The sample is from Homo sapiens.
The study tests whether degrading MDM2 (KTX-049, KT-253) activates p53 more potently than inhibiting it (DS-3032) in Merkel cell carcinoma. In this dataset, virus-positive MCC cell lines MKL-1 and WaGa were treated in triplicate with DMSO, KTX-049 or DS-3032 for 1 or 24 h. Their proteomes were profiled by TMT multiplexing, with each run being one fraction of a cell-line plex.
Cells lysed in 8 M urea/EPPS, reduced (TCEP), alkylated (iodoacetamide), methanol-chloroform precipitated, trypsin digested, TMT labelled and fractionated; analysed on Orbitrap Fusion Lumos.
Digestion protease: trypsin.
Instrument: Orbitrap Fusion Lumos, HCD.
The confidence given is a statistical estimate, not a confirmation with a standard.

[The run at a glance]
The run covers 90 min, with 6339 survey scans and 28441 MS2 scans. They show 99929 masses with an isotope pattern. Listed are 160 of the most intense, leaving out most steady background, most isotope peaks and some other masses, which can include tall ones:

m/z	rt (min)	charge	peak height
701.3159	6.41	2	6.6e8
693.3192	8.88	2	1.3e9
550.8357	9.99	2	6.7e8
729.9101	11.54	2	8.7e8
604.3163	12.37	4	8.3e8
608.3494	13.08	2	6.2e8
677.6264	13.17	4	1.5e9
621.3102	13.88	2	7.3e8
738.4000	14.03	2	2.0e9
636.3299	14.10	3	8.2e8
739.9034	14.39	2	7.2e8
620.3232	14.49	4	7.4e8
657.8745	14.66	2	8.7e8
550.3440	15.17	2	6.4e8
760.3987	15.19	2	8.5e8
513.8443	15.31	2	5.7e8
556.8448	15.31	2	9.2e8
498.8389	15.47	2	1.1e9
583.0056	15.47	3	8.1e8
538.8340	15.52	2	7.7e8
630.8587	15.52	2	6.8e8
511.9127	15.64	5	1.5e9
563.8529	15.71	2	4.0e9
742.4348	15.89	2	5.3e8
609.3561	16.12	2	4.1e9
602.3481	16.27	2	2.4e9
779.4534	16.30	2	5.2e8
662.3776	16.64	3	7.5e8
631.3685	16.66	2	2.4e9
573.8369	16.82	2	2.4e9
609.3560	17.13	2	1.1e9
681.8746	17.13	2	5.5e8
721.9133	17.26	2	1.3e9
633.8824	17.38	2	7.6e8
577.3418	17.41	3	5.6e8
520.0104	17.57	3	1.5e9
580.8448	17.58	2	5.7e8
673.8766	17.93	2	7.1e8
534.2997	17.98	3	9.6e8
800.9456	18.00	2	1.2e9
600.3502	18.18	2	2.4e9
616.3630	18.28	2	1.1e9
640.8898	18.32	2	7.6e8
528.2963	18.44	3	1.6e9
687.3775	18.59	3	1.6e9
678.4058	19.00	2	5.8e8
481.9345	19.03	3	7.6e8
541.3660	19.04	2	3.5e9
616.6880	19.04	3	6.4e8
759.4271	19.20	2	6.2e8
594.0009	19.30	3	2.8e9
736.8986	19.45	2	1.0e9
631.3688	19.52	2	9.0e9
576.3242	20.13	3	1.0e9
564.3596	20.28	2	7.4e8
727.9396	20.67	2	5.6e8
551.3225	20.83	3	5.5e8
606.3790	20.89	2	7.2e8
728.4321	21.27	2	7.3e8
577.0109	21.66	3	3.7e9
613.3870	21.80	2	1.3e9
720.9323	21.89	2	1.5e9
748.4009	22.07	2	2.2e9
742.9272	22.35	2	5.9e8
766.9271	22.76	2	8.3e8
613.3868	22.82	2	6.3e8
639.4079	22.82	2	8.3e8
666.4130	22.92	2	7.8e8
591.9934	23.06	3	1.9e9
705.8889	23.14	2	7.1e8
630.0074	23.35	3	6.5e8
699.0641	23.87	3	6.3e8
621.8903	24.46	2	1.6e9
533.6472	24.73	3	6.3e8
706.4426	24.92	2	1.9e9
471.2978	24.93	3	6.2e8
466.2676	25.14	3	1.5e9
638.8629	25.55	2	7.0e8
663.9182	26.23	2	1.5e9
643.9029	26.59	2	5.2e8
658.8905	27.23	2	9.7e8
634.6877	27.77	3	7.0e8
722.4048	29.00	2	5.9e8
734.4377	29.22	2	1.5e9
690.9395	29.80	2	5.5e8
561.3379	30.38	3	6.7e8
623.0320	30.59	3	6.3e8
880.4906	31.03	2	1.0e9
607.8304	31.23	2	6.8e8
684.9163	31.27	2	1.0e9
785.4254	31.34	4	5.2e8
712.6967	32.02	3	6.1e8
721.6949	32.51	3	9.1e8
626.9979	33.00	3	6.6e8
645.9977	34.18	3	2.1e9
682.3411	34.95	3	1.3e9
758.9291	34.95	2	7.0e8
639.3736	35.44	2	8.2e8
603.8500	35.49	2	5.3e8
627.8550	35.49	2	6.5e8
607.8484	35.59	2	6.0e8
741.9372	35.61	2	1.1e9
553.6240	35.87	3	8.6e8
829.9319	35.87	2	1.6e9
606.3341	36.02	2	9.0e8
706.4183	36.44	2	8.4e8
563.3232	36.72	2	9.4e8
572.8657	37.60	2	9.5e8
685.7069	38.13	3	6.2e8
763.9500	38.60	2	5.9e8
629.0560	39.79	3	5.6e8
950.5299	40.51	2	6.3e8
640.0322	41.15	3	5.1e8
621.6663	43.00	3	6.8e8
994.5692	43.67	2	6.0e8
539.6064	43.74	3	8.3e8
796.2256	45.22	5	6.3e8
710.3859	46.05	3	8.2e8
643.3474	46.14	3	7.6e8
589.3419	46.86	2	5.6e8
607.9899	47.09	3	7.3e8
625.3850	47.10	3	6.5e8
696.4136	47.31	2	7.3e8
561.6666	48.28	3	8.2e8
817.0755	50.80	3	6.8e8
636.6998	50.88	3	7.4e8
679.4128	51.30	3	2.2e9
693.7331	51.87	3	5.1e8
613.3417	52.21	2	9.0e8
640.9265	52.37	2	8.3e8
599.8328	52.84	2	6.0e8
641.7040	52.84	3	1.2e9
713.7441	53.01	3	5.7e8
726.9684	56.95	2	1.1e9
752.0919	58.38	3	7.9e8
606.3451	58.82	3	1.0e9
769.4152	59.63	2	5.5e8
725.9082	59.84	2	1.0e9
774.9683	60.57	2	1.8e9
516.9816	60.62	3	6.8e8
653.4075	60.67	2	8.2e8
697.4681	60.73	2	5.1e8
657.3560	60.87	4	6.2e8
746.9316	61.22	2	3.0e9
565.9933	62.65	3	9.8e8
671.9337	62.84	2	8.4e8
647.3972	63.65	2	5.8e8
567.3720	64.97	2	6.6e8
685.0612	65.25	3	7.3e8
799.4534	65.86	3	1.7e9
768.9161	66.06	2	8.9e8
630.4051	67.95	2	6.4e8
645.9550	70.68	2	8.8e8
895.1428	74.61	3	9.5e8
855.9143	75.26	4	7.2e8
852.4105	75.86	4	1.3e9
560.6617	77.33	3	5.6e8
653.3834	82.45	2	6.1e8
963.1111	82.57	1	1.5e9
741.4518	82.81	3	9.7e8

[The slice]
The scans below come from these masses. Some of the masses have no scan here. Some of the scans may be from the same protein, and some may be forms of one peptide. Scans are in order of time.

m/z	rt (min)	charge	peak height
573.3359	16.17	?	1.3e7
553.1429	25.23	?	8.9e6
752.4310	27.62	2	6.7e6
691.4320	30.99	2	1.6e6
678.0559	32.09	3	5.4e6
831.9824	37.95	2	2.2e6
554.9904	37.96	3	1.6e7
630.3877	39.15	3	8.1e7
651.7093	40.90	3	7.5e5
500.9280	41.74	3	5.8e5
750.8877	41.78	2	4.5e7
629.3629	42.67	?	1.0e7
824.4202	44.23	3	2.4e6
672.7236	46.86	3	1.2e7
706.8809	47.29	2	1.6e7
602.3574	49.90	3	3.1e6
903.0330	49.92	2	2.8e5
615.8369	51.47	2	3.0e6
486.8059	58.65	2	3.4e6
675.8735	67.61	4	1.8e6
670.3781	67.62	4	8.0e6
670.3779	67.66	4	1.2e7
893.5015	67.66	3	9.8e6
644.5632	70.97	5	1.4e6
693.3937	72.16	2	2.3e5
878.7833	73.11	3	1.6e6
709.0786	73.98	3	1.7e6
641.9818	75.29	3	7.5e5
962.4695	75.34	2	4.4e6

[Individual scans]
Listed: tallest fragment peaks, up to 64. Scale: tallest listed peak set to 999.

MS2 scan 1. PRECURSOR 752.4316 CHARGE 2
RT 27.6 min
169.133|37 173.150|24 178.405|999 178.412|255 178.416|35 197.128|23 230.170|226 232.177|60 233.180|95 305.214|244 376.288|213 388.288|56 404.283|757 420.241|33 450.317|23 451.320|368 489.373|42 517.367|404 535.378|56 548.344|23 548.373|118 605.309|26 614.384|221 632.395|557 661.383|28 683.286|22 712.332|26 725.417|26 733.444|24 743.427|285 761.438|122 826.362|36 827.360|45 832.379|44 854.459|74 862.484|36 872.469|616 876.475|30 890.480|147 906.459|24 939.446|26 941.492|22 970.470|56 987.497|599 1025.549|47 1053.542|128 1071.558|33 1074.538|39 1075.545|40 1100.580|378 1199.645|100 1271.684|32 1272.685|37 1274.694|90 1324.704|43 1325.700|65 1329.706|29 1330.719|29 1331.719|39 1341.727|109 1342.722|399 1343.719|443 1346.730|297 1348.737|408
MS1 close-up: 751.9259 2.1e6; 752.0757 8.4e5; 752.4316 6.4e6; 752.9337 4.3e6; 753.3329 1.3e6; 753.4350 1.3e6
Fragment annotation: -
First choice: unknown

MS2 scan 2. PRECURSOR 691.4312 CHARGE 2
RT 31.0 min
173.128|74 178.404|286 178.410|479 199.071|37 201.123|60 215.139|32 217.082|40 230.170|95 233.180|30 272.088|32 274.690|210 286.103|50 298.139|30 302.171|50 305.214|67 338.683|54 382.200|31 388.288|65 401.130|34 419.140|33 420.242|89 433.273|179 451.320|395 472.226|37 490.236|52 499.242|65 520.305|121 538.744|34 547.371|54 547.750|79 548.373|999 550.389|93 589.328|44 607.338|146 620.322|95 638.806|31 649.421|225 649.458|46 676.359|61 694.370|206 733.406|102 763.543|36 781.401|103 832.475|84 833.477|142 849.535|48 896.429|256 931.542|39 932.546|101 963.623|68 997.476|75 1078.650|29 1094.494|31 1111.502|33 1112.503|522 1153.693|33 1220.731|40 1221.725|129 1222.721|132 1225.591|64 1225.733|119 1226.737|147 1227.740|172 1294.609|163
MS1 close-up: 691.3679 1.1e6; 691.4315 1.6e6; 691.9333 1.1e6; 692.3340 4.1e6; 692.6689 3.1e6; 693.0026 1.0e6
Fragment annotation: 451.320: y1, 733.406: b4, 620.322: b3, 550.389: y2, 420.242: b1, 832.475: b5, 305.214: cleaved tag, 649.458: y3, 931.542: b6
First choice: [+304.2071]-DAEIVVK[+304.2071] [0.90]
Protein: Receptor tyrosine-protein kinase erbB-3 (ERBB3, P21860)

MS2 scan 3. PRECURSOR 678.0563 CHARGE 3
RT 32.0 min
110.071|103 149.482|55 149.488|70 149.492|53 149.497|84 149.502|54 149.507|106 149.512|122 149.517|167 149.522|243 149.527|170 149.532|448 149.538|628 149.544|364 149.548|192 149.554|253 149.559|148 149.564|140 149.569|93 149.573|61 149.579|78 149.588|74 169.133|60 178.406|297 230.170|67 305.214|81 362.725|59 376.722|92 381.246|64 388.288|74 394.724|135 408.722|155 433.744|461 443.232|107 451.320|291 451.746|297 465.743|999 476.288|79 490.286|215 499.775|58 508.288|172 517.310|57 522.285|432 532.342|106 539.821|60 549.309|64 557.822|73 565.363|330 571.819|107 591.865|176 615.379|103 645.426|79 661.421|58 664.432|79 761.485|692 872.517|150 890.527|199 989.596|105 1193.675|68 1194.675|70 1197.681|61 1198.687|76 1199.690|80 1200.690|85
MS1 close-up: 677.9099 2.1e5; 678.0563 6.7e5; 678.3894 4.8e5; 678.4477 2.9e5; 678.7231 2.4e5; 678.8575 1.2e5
Fragment annotation: 465.743: b5 2+, 761.485: y4, 522.285: b6 2+, 565.363: y2, 451.320: y1, 890.527: y5, 408.722: b4 2+, 872.517: y5-H2O, 571.819: b7 2+, 532.342: b2, 989.596: y6, 615.379: b3-CH4SO, 110.071: immonium H, 1200.690: y8-NH3 M+1, 305.214: cleaved tag, 1199.690: y8-NH3, 664.432: y3, 381.246: y4 2+
First choice: [+304.2071]-LNM[+15.9949]HNLVEPVNK[+304.2071] [0.99]
Protein: mRNA-decapping enzyme 1A (DCP1A, Q9NPI6)

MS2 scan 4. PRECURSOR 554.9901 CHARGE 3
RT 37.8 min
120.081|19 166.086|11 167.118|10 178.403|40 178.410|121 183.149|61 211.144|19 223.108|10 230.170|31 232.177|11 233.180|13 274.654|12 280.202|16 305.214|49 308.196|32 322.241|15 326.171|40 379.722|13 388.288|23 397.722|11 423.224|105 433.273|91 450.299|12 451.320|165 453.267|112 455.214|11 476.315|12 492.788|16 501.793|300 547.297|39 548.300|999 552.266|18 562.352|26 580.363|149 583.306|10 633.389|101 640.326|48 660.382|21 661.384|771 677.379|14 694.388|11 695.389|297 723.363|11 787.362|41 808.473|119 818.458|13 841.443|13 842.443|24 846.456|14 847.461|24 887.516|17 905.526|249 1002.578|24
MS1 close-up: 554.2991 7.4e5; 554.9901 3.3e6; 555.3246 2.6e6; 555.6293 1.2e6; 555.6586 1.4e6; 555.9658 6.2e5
Fragment annotation: 548.300: b2, 661.384: b3, 501.793: y6 2+, 695.389: y3, 905.526: y5, 451.320: y1, 580.363: y2, 808.473: y4, 453.267: y5 2+, 423.224: internal-DLPP, 633.389: a3, 433.273: b1, 183.149: internal-LP-CO, 305.214: cleaved tag, 326.171: internal-DLP, 308.196: internal-LPP, 562.352: y2-H2O, 1002.578: y6, 211.144: internal-LP, 552.266: internal-PPLDE, 887.516: y5-H2O, 492.788: y6-H2O 2+, 677.379: y3-H2O, 455.214: internal-PLDE
First choice: [+304.2071]-QDLPPLDEK[+304.2071] [0.90]

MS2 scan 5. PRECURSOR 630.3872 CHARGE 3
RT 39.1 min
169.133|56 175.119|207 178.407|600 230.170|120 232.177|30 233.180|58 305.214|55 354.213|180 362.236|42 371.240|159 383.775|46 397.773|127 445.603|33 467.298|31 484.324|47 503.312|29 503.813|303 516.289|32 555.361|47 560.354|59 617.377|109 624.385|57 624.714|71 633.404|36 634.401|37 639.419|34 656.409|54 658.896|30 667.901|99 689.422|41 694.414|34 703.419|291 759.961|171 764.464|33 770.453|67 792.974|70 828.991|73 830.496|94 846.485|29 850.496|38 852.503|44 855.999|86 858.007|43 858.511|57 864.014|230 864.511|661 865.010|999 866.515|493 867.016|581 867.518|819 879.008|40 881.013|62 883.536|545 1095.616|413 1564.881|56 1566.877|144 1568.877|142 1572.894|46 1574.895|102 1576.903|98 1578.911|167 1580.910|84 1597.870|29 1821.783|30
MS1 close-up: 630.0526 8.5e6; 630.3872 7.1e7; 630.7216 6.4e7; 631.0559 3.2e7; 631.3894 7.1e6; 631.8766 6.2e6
Fragment annotation: 883.536: y8, 866.515: y8-NH3, 1095.616: y10, 503.813: b4 2+, 703.419: b8 2+, 175.119: y1, 354.213: y3-NH3, 759.961: b9 2+, 371.240: y3, 397.773: b2 2+, 617.377: b6 2+, 667.901: b7 2+, 624.714: p-NH3 3+, 770.453: y7, 560.354: b5 2+, 624.385: p-H2O 3+, 305.214: cleaved tag, 656.409: y6, 555.361: y5, 484.324: y4, 362.236: b1, 694.414: b8-H2O 2+, 764.464: y11 2+, 467.298: y4-NH3, 658.896: b7-H2O 2+
First choice: [+304.2071]-GK[+304.2071]PDLNTALPVR [0.99]
Protein: Methyl-CpG-binding domain protein 3 (MBD3, O95983)

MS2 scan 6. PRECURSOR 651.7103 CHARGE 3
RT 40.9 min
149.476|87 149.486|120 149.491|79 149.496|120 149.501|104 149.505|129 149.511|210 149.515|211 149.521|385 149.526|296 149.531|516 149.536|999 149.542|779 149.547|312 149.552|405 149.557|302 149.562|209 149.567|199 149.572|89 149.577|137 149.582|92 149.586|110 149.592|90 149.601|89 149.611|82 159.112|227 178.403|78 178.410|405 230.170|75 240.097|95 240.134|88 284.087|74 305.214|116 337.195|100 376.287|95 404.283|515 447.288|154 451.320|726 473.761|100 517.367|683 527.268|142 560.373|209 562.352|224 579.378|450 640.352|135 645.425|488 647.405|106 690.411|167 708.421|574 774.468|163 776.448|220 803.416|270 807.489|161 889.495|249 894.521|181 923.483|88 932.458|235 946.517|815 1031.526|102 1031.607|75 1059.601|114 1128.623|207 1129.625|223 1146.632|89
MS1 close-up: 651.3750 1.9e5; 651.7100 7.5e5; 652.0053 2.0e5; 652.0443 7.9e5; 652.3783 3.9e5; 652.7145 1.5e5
Fragment annotation: 946.517: b6, 451.320: y1, 517.367: b2, 708.421: y3, 404.283: b1, 645.425: b3, 579.378: y2, 889.495: b5, 562.352: y2-NH3, 1129.625: b8-H2O M+1, 1128.623: b8-H2O, 894.521: y5, 690.411: y3-H2O, 774.468: b4, 807.489: y4, 305.214: cleaved tag, 1059.601: b7, 376.287: a1, 1146.632: b8, 1031.607: a7
First choice: [+304.2071]-VIQEDGLSVEQK[+304.2071] [0.99]
Protein: Dynein axonemal assembly factor 9 (DNAAF9, Q5TEA3)

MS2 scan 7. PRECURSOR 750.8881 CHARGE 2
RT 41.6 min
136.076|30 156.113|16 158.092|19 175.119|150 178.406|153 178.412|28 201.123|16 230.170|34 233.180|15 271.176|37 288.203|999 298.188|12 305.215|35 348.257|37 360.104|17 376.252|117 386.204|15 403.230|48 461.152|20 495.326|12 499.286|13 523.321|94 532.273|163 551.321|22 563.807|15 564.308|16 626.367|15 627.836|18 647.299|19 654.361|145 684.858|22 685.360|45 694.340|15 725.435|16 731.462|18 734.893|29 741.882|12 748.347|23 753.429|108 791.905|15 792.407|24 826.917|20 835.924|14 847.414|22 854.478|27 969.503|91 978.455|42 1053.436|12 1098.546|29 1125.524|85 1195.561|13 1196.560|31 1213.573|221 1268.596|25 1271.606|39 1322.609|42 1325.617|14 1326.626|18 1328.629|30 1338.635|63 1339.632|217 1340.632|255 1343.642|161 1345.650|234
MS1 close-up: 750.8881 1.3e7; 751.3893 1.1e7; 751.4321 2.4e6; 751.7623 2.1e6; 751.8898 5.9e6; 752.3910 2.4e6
Fragment annotation: 288.203: y2, 1213.573: b8, 532.273: y4, 175.119: y1, 654.361: b3, 376.252: b1, 753.429: b4, 523.321: b2, 969.503: b6, 1125.524: y9, 403.230: y3, 978.455: y8, 348.257: a1, 271.176: y2-NH3, 305.215: cleaved tag, 1098.546: b7, 854.478: b5, 748.347: y6, 847.414: y7, 461.152: internal-TDED, 158.092: y1-NH3, 647.299: y5, 360.104: internal-DED, 725.435: a4, 201.123: internal-VT, 386.204: y3-NH3, 626.367: a3, 1195.561: b8-H2O, 495.326: a2, 741.882: p-H2O 2+
First choice: [+304.2071]-AFMVTDEDIR [0.99]
Protein: Methyl-CpG-binding domain protein 3 (MBD3, O95983)

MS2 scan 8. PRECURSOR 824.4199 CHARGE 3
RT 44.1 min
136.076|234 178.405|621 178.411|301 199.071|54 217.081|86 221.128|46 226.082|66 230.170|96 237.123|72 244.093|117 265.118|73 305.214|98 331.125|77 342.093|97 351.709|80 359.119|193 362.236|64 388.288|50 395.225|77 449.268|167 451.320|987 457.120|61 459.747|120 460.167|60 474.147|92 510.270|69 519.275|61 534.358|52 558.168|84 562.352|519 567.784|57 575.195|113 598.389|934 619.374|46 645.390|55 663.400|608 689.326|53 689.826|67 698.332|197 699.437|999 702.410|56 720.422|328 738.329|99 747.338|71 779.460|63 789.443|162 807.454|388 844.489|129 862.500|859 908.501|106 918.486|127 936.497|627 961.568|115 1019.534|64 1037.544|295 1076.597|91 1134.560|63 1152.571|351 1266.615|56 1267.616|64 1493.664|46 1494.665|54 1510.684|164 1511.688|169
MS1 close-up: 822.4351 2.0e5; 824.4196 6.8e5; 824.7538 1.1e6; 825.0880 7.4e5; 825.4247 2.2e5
Fragment annotation: 699.437: y3, 451.320: y1, 598.389: y2, 862.500: y4, 936.497: b7, 663.400: b4, 562.352: b3, 807.454: b6, 1152.571: b9, 720.422: b5, 1037.544: b8, 136.076: immonium Y, 359.119: internal-DNE, 1511.688: b12 M+1, 449.268: b2, 1510.684: b12, 789.443: b6-H2O, 844.489: y4-H2O, 918.486: b7-H2O, 244.093: internal-NE, 961.568: y5, 908.501: a7, 305.214: cleaved tag, 474.147: internal-DNED, 1076.597: y6, 217.081: internal-SE, 331.125: internal-TDN, 265.118: internal-YT, 237.123: internal-YT-CO, 226.082: internal-NE-H2O, 362.236: b1, 1019.534: b8-H2O, 1267.616: b10 M+1, 779.460: a6, 1134.560: b9-H2O, 460.167: internal-ETDN, 702.410: b5-H2O, 1266.615: b10, 645.390: b4-H2O, 199.071: internal-SE-H2O, 1494.665: b12-NH3 M+1, 534.358: a3, 1493.664: b12-NH3
First choice: [+304.2071]-GSLTGSETDNEDVYTFK[+304.2071] [0.99]
Protein: GRB2-associated-binding protein 2 (GAB2, Q9UQC2)

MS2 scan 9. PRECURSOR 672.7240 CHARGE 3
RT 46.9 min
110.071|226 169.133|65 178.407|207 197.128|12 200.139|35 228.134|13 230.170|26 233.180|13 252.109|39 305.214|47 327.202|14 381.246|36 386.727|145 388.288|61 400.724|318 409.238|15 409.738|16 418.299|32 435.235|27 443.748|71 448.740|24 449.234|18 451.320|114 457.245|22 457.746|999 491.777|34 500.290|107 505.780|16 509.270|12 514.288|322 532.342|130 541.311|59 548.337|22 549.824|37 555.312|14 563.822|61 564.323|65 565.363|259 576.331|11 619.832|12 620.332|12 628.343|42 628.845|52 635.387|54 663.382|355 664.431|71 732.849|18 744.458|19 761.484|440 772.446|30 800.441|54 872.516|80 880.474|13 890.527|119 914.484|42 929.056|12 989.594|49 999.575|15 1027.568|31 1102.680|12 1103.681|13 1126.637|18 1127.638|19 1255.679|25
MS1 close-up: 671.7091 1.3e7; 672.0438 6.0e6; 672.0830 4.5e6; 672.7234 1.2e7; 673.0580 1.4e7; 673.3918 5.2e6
Against scan 3, the neutral mass is about 16.00 Da lighter. Shared peaks include scan 3's b2, y1, y2, y3, y4, y4 2+, y5 and y6. Moved by the same mass, divided by the ion's charge: that scan's b4 2+ to 400.724, b5 2+ to 457.746, b6 2+ to 514.288, b7 2+ to 563.822.
Fragment annotation: 457.746: b5 2+, 761.484: y4, 663.382: b3, 514.288: b6 2+, 400.724: b4 2+, 565.363: y2, 110.071: immonium H, 532.342: b2, 890.527: y5, 451.320: y1, 872.516: y5-H2O, 664.431: y3, 169.133: internal-PV-CO, 564.323: b7 2+ M+1, 563.822: b7 2+, 635.387: a3, 800.441: b4, 628.845: b8 2+ M+1, 989.594: y6, 305.214: cleaved tag, 628.343: b8 2+, 914.484: b5, 252.109: internal-HN, 381.246: y4 2+, 200.139: internal-NL-CO, 418.299: b1, 1027.568: b6, 772.446: a4, 1255.679: b8, 448.740: b5-H2O 2+, 548.337: y2-NH3, 744.458: y4-NH3, 1127.638: b7 M+1, 1126.637: b7, 449.234: b5-NH3 2+, 505.780: b6-NH3 2+, 999.575: a6, 327.202: internal-NLV, 555.312: b7-NH3 2+, 228.134: internal-NL, 1103.681: y7 M+1, 620.332: b8-NH3 2+ M+1, 197.128: internal-PV, 619.832: b8-NH3 2+, 1102.680: y7
First choice: [+304.2071]-LNMHNLVEPVNK[+304.2071] [0.99]
Protein: mRNA-decapping enzyme 1A (DCP1A, Q9NPI6)

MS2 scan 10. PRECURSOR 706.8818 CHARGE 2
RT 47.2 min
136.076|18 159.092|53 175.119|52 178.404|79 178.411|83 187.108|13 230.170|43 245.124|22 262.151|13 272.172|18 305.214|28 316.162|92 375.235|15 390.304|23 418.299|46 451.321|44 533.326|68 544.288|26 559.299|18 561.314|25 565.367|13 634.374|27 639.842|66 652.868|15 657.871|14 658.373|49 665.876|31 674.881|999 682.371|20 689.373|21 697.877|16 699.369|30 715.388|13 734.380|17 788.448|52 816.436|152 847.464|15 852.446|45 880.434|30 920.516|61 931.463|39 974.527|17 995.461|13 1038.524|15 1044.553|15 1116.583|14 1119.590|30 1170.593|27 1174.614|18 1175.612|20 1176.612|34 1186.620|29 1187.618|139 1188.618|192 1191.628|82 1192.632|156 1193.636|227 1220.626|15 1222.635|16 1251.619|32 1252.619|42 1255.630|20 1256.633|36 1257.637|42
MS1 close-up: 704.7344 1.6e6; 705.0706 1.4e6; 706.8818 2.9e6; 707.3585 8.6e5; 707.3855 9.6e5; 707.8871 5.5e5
Fragment annotation: 674.881: p-CH4SO 2+, 816.436: y7-CH4SO, 533.326: b2, 159.092: immonium W, 788.448: b5-CH4SO, 175.119: y1, 418.299: b1, 852.446: b5, 931.463: y8-CH4SO, 880.434: y7, 305.214: cleaved tag, 634.374: b3, 544.288: y4-NH3, 561.314: y4, 390.304: a1, 245.124: y2-NH3, 974.527: b6-CH4SO, 697.877: p-H2O 2+, 1038.524: b6, 1220.626: b8-H2O, 375.235: y3, 995.461: y8, 715.388: y6-CH4SO, 262.151: y2
First choice: [+304.2071]-LDTAM[+15.9949]WLSR [0.90]
Protein: Transmembrane protein 33 (TMEM33, P57088)

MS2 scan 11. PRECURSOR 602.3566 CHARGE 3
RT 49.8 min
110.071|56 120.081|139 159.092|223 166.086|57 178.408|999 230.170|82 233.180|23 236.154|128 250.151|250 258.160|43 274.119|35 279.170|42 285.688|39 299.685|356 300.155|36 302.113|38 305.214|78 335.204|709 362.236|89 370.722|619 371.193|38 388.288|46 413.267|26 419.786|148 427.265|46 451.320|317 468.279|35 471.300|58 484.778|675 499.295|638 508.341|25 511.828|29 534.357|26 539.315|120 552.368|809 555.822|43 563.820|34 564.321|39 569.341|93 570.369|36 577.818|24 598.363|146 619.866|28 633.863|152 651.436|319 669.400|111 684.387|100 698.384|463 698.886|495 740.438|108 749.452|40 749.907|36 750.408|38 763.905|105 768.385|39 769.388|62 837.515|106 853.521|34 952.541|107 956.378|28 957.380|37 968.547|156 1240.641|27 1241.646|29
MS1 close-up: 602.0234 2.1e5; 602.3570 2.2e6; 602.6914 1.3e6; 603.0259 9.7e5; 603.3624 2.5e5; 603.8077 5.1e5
Fragment annotation: 552.368: y2, 335.204: b4 2+, 484.778: b7 2+, 499.295: b2, 370.722: b5 2+, 299.685: b3 2+, 651.436: y3, 451.320: y1, 250.151: b2 2+, 159.092: immonium W, 968.547: b7, 598.363: b3, 669.400: b4, 740.438: b5, 952.541: y5, 837.515: y4, 362.236: b1, 305.214: cleaved tag, 471.300: a2, 110.071: immonium H, 427.265: b6 2+, 371.193: internal-AALD, 302.113: internal-DW, 300.155: internal-ALD, 570.369: a3, 274.119: internal-DW-CO, 853.521: b6, 534.357: y2-H2O, 577.818: b8 2+
First choice: [+304.2071]-GHVAALDWVTK[+304.2071] [0.99]
Protein: WD repeat-containing protein 46 (WDR46, O15213)

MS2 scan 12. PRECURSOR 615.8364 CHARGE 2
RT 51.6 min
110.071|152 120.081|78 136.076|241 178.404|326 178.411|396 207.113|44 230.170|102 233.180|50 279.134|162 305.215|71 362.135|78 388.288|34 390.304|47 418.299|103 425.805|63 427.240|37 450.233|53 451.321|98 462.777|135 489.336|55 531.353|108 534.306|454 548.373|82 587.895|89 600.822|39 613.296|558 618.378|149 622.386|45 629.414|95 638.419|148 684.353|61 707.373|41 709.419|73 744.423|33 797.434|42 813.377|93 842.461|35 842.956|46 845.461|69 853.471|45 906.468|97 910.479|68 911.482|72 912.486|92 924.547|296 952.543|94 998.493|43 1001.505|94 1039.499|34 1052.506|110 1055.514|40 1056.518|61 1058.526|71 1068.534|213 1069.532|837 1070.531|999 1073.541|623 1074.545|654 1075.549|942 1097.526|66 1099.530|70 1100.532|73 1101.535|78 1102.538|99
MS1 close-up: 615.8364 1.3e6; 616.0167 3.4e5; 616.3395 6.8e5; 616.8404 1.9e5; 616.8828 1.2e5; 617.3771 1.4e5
Fragment annotation: 613.296: y5, 618.378: b3, 418.299: b1, 813.377: y7, 305.215: cleaved tag, 489.336: b2, 390.304: a1
First choice: [+304.2071]-IAEEDPPR [0.80]
Protein: SH3 domain-binding protein 2 (SH3BP2, P78314), if the peptide is right

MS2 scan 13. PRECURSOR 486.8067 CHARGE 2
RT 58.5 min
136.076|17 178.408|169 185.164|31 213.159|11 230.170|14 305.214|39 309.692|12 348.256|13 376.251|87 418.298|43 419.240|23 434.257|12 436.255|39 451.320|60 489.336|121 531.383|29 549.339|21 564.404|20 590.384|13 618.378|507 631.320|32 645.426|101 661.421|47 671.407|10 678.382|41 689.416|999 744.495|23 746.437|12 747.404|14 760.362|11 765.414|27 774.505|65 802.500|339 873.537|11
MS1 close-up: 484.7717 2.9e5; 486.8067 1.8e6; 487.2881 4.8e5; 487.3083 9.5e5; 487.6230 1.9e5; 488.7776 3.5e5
Fragment annotation: -
First choice: not identified

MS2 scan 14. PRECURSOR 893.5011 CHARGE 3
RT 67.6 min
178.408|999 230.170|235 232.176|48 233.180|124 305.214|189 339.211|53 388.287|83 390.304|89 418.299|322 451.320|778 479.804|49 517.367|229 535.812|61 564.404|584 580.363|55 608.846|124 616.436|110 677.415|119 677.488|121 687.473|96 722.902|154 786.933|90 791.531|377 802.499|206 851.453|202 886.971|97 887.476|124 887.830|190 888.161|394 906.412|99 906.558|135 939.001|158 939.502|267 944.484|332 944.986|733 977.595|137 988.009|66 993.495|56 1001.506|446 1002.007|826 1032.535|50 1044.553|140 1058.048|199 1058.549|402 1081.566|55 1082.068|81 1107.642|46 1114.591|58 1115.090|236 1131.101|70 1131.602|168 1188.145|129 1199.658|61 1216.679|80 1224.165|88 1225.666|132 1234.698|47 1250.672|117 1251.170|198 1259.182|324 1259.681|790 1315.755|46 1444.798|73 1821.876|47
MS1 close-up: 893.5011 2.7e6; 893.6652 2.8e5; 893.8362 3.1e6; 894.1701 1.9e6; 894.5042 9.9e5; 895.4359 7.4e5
Fragment annotation: 1002.007: b15 2+ M+1, 451.320: y1, 944.986: b14 2+ M+1, 564.404: y2, 1001.506: b15 2+, 1058.549: b16 2+ M+1, 888.161: p-NH3 3+ M+1, 791.531: y4, 944.484: b14 2+, 418.299: b1, 939.502: y13 2+ M+1, 517.367: b2, 802.499: b5, 851.453: b12 2+, 1058.048: b16 2+, 887.830: p-NH3 3+, 305.214: cleaved tag, 1131.602: y17 2+ M+1, 939.001: y13 2+, 722.902: b10 2+, 977.595: y6, 906.558: y5, 887.476: b13 2+ M+1, 608.846: b8 2+, 677.488: y3, 616.436: b3, 886.971: b13 2+, 687.473: b4, 786.933: b11 2+, 390.304: a1, 1082.068: y16 2+ M+1, 1216.679: b8, 1444.798: b10, 1131.101: y17 2+, 988.009: y14-NH3 2+, 1199.658: b8-NH3, 535.812: b7-NH3 2+, 1114.591: b17 2+, 1081.566: y16 2+, 479.804: b6 2+, 1234.698: y8, 1315.755: b9
First choice: [+304.2071]-LVVADREEVEQEADNILK[+304.2071] [0.99]
Protein: Diphthine methyl ester synthase (DPH5, Q9H2P9)

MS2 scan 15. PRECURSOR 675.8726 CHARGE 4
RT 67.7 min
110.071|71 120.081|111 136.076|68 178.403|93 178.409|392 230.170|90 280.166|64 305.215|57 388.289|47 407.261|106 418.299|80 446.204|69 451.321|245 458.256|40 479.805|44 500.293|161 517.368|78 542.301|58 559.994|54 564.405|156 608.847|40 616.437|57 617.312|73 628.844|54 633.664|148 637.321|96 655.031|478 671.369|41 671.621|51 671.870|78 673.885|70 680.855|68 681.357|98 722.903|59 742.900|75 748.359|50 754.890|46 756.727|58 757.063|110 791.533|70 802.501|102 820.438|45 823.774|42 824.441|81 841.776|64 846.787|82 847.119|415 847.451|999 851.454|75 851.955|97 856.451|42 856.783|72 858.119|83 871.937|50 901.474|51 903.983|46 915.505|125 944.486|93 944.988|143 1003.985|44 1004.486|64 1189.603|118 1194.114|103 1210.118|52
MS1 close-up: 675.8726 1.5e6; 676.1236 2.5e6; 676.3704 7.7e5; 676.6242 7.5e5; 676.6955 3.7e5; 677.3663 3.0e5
Compared with scan 14, the neutral mass is about 21.98 Da heavier. Recurring here: scan 14's b5, b6 2+, b8 2+, b10 2+, b12 2+, y1, y2 and y4.
Fragment annotation: 451.321: y1, 500.293: y6 2+, 564.405: y2, 633.664: y13 3+, 802.501: b5, 851.955: b12 2+ M+1, 418.299: b1, 671.870: p-NH3 4+ M+1, 517.368: b2, 742.900: y10 2+, 851.454: b12 2+, 791.533: y4, 1004.486: b15-NH3 2+ M+1, 722.903: b10 2+, 616.437: b3, 305.215: cleaved tag, 628.844: y8 2+, 671.621: p-NH3 4+, 871.937: y12 2+, 1003.985: b15-NH3 2+, 479.805: b6 2+, 671.369: p-H2O 4+, 608.847: b8 2+
First choice: [+304.2071]-LVVADREEVEQEADNILK[+304.2071], carrying a sodium ion in place of a proton (+21.982 Da) at an undetermined site [0.90]
Protein: Diphthine methyl ester synthase (DPH5, Q9H2P9)

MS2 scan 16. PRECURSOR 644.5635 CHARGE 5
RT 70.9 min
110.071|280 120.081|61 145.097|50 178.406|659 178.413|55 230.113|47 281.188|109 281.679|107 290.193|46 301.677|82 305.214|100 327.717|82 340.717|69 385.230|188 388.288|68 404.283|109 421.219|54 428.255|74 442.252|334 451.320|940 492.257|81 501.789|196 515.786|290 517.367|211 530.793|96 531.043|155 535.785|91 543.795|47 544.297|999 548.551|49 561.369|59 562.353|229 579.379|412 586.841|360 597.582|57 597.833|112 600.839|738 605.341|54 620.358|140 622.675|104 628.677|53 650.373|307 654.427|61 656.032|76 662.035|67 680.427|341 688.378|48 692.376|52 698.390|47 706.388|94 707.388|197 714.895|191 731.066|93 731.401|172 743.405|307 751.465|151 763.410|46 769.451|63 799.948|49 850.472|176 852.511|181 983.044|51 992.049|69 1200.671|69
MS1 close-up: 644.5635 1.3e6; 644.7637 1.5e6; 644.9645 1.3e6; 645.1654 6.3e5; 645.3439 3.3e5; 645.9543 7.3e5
Fragment annotation: -
First choice: unassigned

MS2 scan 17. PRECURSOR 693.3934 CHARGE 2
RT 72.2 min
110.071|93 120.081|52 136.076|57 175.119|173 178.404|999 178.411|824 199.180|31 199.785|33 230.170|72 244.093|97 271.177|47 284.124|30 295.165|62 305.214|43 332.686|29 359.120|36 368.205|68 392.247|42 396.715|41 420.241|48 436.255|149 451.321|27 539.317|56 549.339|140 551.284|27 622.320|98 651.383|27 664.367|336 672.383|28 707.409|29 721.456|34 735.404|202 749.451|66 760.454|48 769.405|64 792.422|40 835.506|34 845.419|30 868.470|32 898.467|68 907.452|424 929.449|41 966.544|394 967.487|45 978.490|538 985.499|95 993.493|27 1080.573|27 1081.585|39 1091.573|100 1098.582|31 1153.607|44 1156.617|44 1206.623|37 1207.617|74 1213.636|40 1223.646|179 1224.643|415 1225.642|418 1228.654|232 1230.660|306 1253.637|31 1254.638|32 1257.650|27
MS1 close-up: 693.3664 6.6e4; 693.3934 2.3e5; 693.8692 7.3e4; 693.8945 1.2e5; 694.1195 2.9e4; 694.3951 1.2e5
Fragment annotation: 966.544: y8, 735.404: b4, 175.119: y1, 622.320: b3, 985.499: b6, 898.467: b5, 136.076: immonium Y, 420.241: b1, 271.177: y2-NH3, 967.487: b6-H2O, 305.214: cleaved tag, 392.247: a1, 835.506: y7, 1098.582: b7, 707.409: a4, 1080.573: b7-H2O, 651.383: y5, 551.284: b2
First choice: [+304.2071]-DMALYSLLR [0.99]
Protein: GPI-N-acetylgalactosamine transferase PGAP4 (PGAP4, Q9BRR3)

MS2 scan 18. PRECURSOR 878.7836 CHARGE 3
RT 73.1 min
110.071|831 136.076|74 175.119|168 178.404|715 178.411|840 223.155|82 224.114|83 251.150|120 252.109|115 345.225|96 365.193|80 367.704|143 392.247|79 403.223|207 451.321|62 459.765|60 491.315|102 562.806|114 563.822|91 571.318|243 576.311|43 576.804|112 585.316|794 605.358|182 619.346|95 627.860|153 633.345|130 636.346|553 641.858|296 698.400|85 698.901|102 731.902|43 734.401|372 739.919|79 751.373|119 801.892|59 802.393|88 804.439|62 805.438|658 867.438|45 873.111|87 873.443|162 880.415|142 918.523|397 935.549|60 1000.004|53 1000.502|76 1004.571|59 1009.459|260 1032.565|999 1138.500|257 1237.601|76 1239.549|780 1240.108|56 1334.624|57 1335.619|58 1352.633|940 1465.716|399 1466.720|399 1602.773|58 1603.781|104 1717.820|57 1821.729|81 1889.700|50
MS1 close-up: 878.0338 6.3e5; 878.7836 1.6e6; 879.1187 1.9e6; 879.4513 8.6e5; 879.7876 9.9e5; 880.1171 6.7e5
Fragment annotation: 1032.565: b7, 1352.633: y11, 110.071: immonium H, 585.316: b8 2+, 1239.549: y10, 805.438: b5, 636.346: y5, 1465.716: y12, 1466.720: y12 M+1, 918.523: b6, 734.401: b4, 641.858: b9 2+, 1009.459: y8, 1138.500: y9, 605.358: b3, 175.119: y1, 873.443: p-NH3 3+ M+1, 880.415: y7, 633.345: b9-NH3 2+, 251.150: internal-HL, 751.373: y6, 252.109: internal-NH, 576.804: b8-NH3 2+, 1603.781: y13 M+1, 698.901: b10 2+ M+1, 491.315: b2, 345.225: y3, 802.393: y13 2+ M+1, 873.111: p-NH3 3+, 698.400: b10 2+, 224.114: internal-NH-CO, 223.155: internal-HL-CO, 365.193: internal-LNH, 739.919: b11-H2O 2+, 392.247: b1, 1000.502: b15 2+ M+1, 136.076: immonium Y, 804.439: b12-H2O 2+, 1004.571: a7, 801.892: y13 2+, 1335.619: y11-H2O M+1, 1602.773: y13, 1334.624: y11-H2O, 1000.004: b15 2+, 576.311: b8-H2O 2+
First choice: [+304.2071]-SVNEALNHLLTEEEDYQGLR [0.99]
Protein: Clathrin heavy chain 2 (CLTCL1, P53675)

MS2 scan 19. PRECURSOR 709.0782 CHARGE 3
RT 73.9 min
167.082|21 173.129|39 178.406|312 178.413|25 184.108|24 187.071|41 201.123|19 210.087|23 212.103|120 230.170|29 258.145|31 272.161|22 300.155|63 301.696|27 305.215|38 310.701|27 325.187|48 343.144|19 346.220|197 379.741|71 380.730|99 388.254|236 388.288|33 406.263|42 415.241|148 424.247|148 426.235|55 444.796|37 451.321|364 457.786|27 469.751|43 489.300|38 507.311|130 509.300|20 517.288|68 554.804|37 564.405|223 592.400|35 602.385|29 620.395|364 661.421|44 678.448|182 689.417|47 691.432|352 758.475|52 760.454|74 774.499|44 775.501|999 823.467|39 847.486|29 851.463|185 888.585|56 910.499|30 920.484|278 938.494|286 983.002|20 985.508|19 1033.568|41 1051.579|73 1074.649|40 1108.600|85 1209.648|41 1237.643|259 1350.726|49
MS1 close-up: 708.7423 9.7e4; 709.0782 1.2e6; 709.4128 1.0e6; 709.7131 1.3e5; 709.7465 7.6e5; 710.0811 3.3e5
Fragment annotation: 775.501: y4, 451.321: y1, 620.395: b3, 691.432: b4, 938.494: b6, 920.484: b6-H2O, 1237.643: b9, 388.254: y4 2+, 564.405: y2, 851.463: b5, 678.448: y3, 507.311: b2, 212.103: internal-PN, 1108.600: b8, 1051.579: b7, 379.741: y4-NH3 2+, 300.155: internal-LGE, 888.585: y5, 758.475: y4-NH3, 1350.726: b10, 325.187: internal-LPN, 661.421: y3-NH3, 406.263: b1, 187.071: internal-GE, 1033.568: b7-H2O, 1209.648: a9, 1074.649: y7, 823.467: a5, 173.129: internal-SL-CO, 305.215: cleaved tag, 489.300: b2-H2O, 444.796: y5 2+, 592.400: a3, 258.145: internal-SLG, 910.499: a6, 602.385: b3-H2O, 184.108: internal-PN-CO, 201.123: internal-SL
First choice: [+304.2071]-TTIAC[+57.0215]SLGELPNLK[+304.2071] [0.99]
Protein: HAUS augmin-like complex subunit 6 (HAUS6, Q7Z4H7)

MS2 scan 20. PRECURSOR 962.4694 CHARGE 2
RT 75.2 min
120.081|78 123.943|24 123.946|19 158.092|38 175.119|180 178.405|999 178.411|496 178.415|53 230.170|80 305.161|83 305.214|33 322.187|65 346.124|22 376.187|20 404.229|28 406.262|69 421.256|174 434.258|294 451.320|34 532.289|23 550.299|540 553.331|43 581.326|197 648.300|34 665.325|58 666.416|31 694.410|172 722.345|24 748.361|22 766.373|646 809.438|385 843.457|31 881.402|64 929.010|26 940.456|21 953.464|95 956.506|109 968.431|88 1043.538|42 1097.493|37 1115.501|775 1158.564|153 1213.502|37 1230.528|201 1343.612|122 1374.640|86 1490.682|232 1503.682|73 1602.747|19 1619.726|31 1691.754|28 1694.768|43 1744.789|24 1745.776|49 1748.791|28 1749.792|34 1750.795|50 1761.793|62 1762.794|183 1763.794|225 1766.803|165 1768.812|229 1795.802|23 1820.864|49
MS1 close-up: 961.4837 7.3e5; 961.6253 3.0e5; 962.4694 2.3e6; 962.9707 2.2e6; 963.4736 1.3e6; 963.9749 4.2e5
Fragment annotation: 1115.501: y9, 766.373: y6, 550.299: y4, 809.438: b4, 434.258: b1, 1490.682: y12, 1230.528: y10, 581.326: b2, 175.119: y1, 421.256: y3, 694.410: b3, 1158.564: b7, 1343.612: y11, 956.506: b5, 953.464: p-H2O 2+, 968.431: y8, 1374.640: b9, 305.161: y2-NH3, 120.081: immonium F, 1503.682: b10, 406.262: a1, 322.187: y2, 881.402: y7, 665.325: y5, 553.331: a2, 1043.538: b6, 158.092: y1-NH3, 1213.502: y10-NH3, 1097.493: y9-H2O, 648.300: y5-NH3, 305.214: cleaved tag, 666.416: a3, 404.229: y3-NH3, 532.289: y4-H2O, 346.124: internal-TDE, 748.361: y6-H2O, 376.187: internal-FID, 1602.747: b11
First choice: [+304.2071]-EFIDFSDTDEVFR [0.99]
Protein: Exportin-4 (XPO4, Q9C0E2)

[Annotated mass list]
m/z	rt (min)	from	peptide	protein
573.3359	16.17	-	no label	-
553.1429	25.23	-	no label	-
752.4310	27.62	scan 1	no label	-
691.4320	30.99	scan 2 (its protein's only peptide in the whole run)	[+304.2071]-DAEIVVK[+304.2071]	ERBB3 (rests on one peptide)
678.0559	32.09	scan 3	[+304.2071]-LNM[+15.9949]HNLVEPVNK[+304.2071]	DCP1A
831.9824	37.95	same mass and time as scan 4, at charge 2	[+304.2071]-QDLPPLDEK[+304.2071]	-
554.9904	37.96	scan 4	[+304.2071]-QDLPPLDEK[+304.2071]	-
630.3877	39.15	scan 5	[+304.2071]-GK[+304.2071]PDLNTALPVR	MBD3
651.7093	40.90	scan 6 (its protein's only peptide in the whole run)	[+304.2071]-VIQEDGLSVEQK[+304.2071]	DNAAF9 (rests on one peptide)
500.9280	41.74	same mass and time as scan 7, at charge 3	[+304.2071]-AFMVTDEDIR	MBD3
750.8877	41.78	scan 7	[+304.2071]-AFMVTDEDIR	MBD3
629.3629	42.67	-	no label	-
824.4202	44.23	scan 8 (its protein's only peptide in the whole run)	[+304.2071]-GSLTGSETDNEDVYTFK[+304.2071]	GAB2 (rests on one peptide)
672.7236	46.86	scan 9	[+304.2071]-LNMHNLVEPVNK[+304.2071]	DCP1A
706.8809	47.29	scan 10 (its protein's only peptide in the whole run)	[+304.2071]-LDTAM[+15.9949]WLSR	TMEM33 (rests on one peptide)
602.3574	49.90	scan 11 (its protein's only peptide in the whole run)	[+304.2071]-GHVAALDWVTK[+304.2071]	WDR46 (rests on one peptide)
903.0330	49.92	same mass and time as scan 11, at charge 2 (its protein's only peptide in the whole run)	[+304.2071]-GHVAALDWVTK[+304.2071]	WDR46 (rests on one peptide)
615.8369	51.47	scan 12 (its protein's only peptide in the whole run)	[+304.2071]-IAEEDPPR (uncertain)	SH3BP2, if the peptide is right (rests on one peptide)
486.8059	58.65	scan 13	no label	-
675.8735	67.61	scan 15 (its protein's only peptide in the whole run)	[+304.2071]-LVVADREEVEQEADNILK[+304.2071] with a sodium ion in place of a proton (+21.982 Da); the site is not settled	DPH5 (rests on one peptide)
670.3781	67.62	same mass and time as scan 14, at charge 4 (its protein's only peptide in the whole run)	[+304.2071]-LVVADREEVEQEADNILK[+304.2071]	DPH5 (rests on one peptide)
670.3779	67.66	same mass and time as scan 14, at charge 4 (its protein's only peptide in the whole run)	[+304.2071]-LVVADREEVEQEADNILK[+304.2071]	DPH5 (rests on one peptide)
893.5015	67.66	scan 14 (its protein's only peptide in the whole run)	[+304.2071]-LVVADREEVEQEADNILK[+304.2071]	DPH5 (rests on one peptide)
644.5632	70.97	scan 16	no label	-
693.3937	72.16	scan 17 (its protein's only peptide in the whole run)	[+304.2071]-DMALYSLLR	PGAP4 (rests on one peptide)
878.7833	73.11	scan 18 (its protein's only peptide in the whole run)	[+304.2071]-SVNEALNHLLTEEEDYQGLR	CLTCL1 (rests on one peptide)
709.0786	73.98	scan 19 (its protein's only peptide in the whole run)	[+304.2071]-TTIAC[+57.0215]SLGELPNLK[+304.2071]	HAUS6 (rests on one peptide)
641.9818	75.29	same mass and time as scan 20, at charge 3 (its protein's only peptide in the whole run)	[+304.2071]-EFIDFSDTDEVFR	XPO4 (rests on one peptide)
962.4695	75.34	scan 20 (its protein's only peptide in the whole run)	[+304.2071]-EFIDFSDTDEVFR	XPO4 (rests on one peptide)

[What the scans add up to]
- Scans 5 and 7: 2 peptides of Methyl-CpG-binding domain protein 3 (MBD3, O95983). These scans cover residues 91-102 and 217-226 of its 291 residues.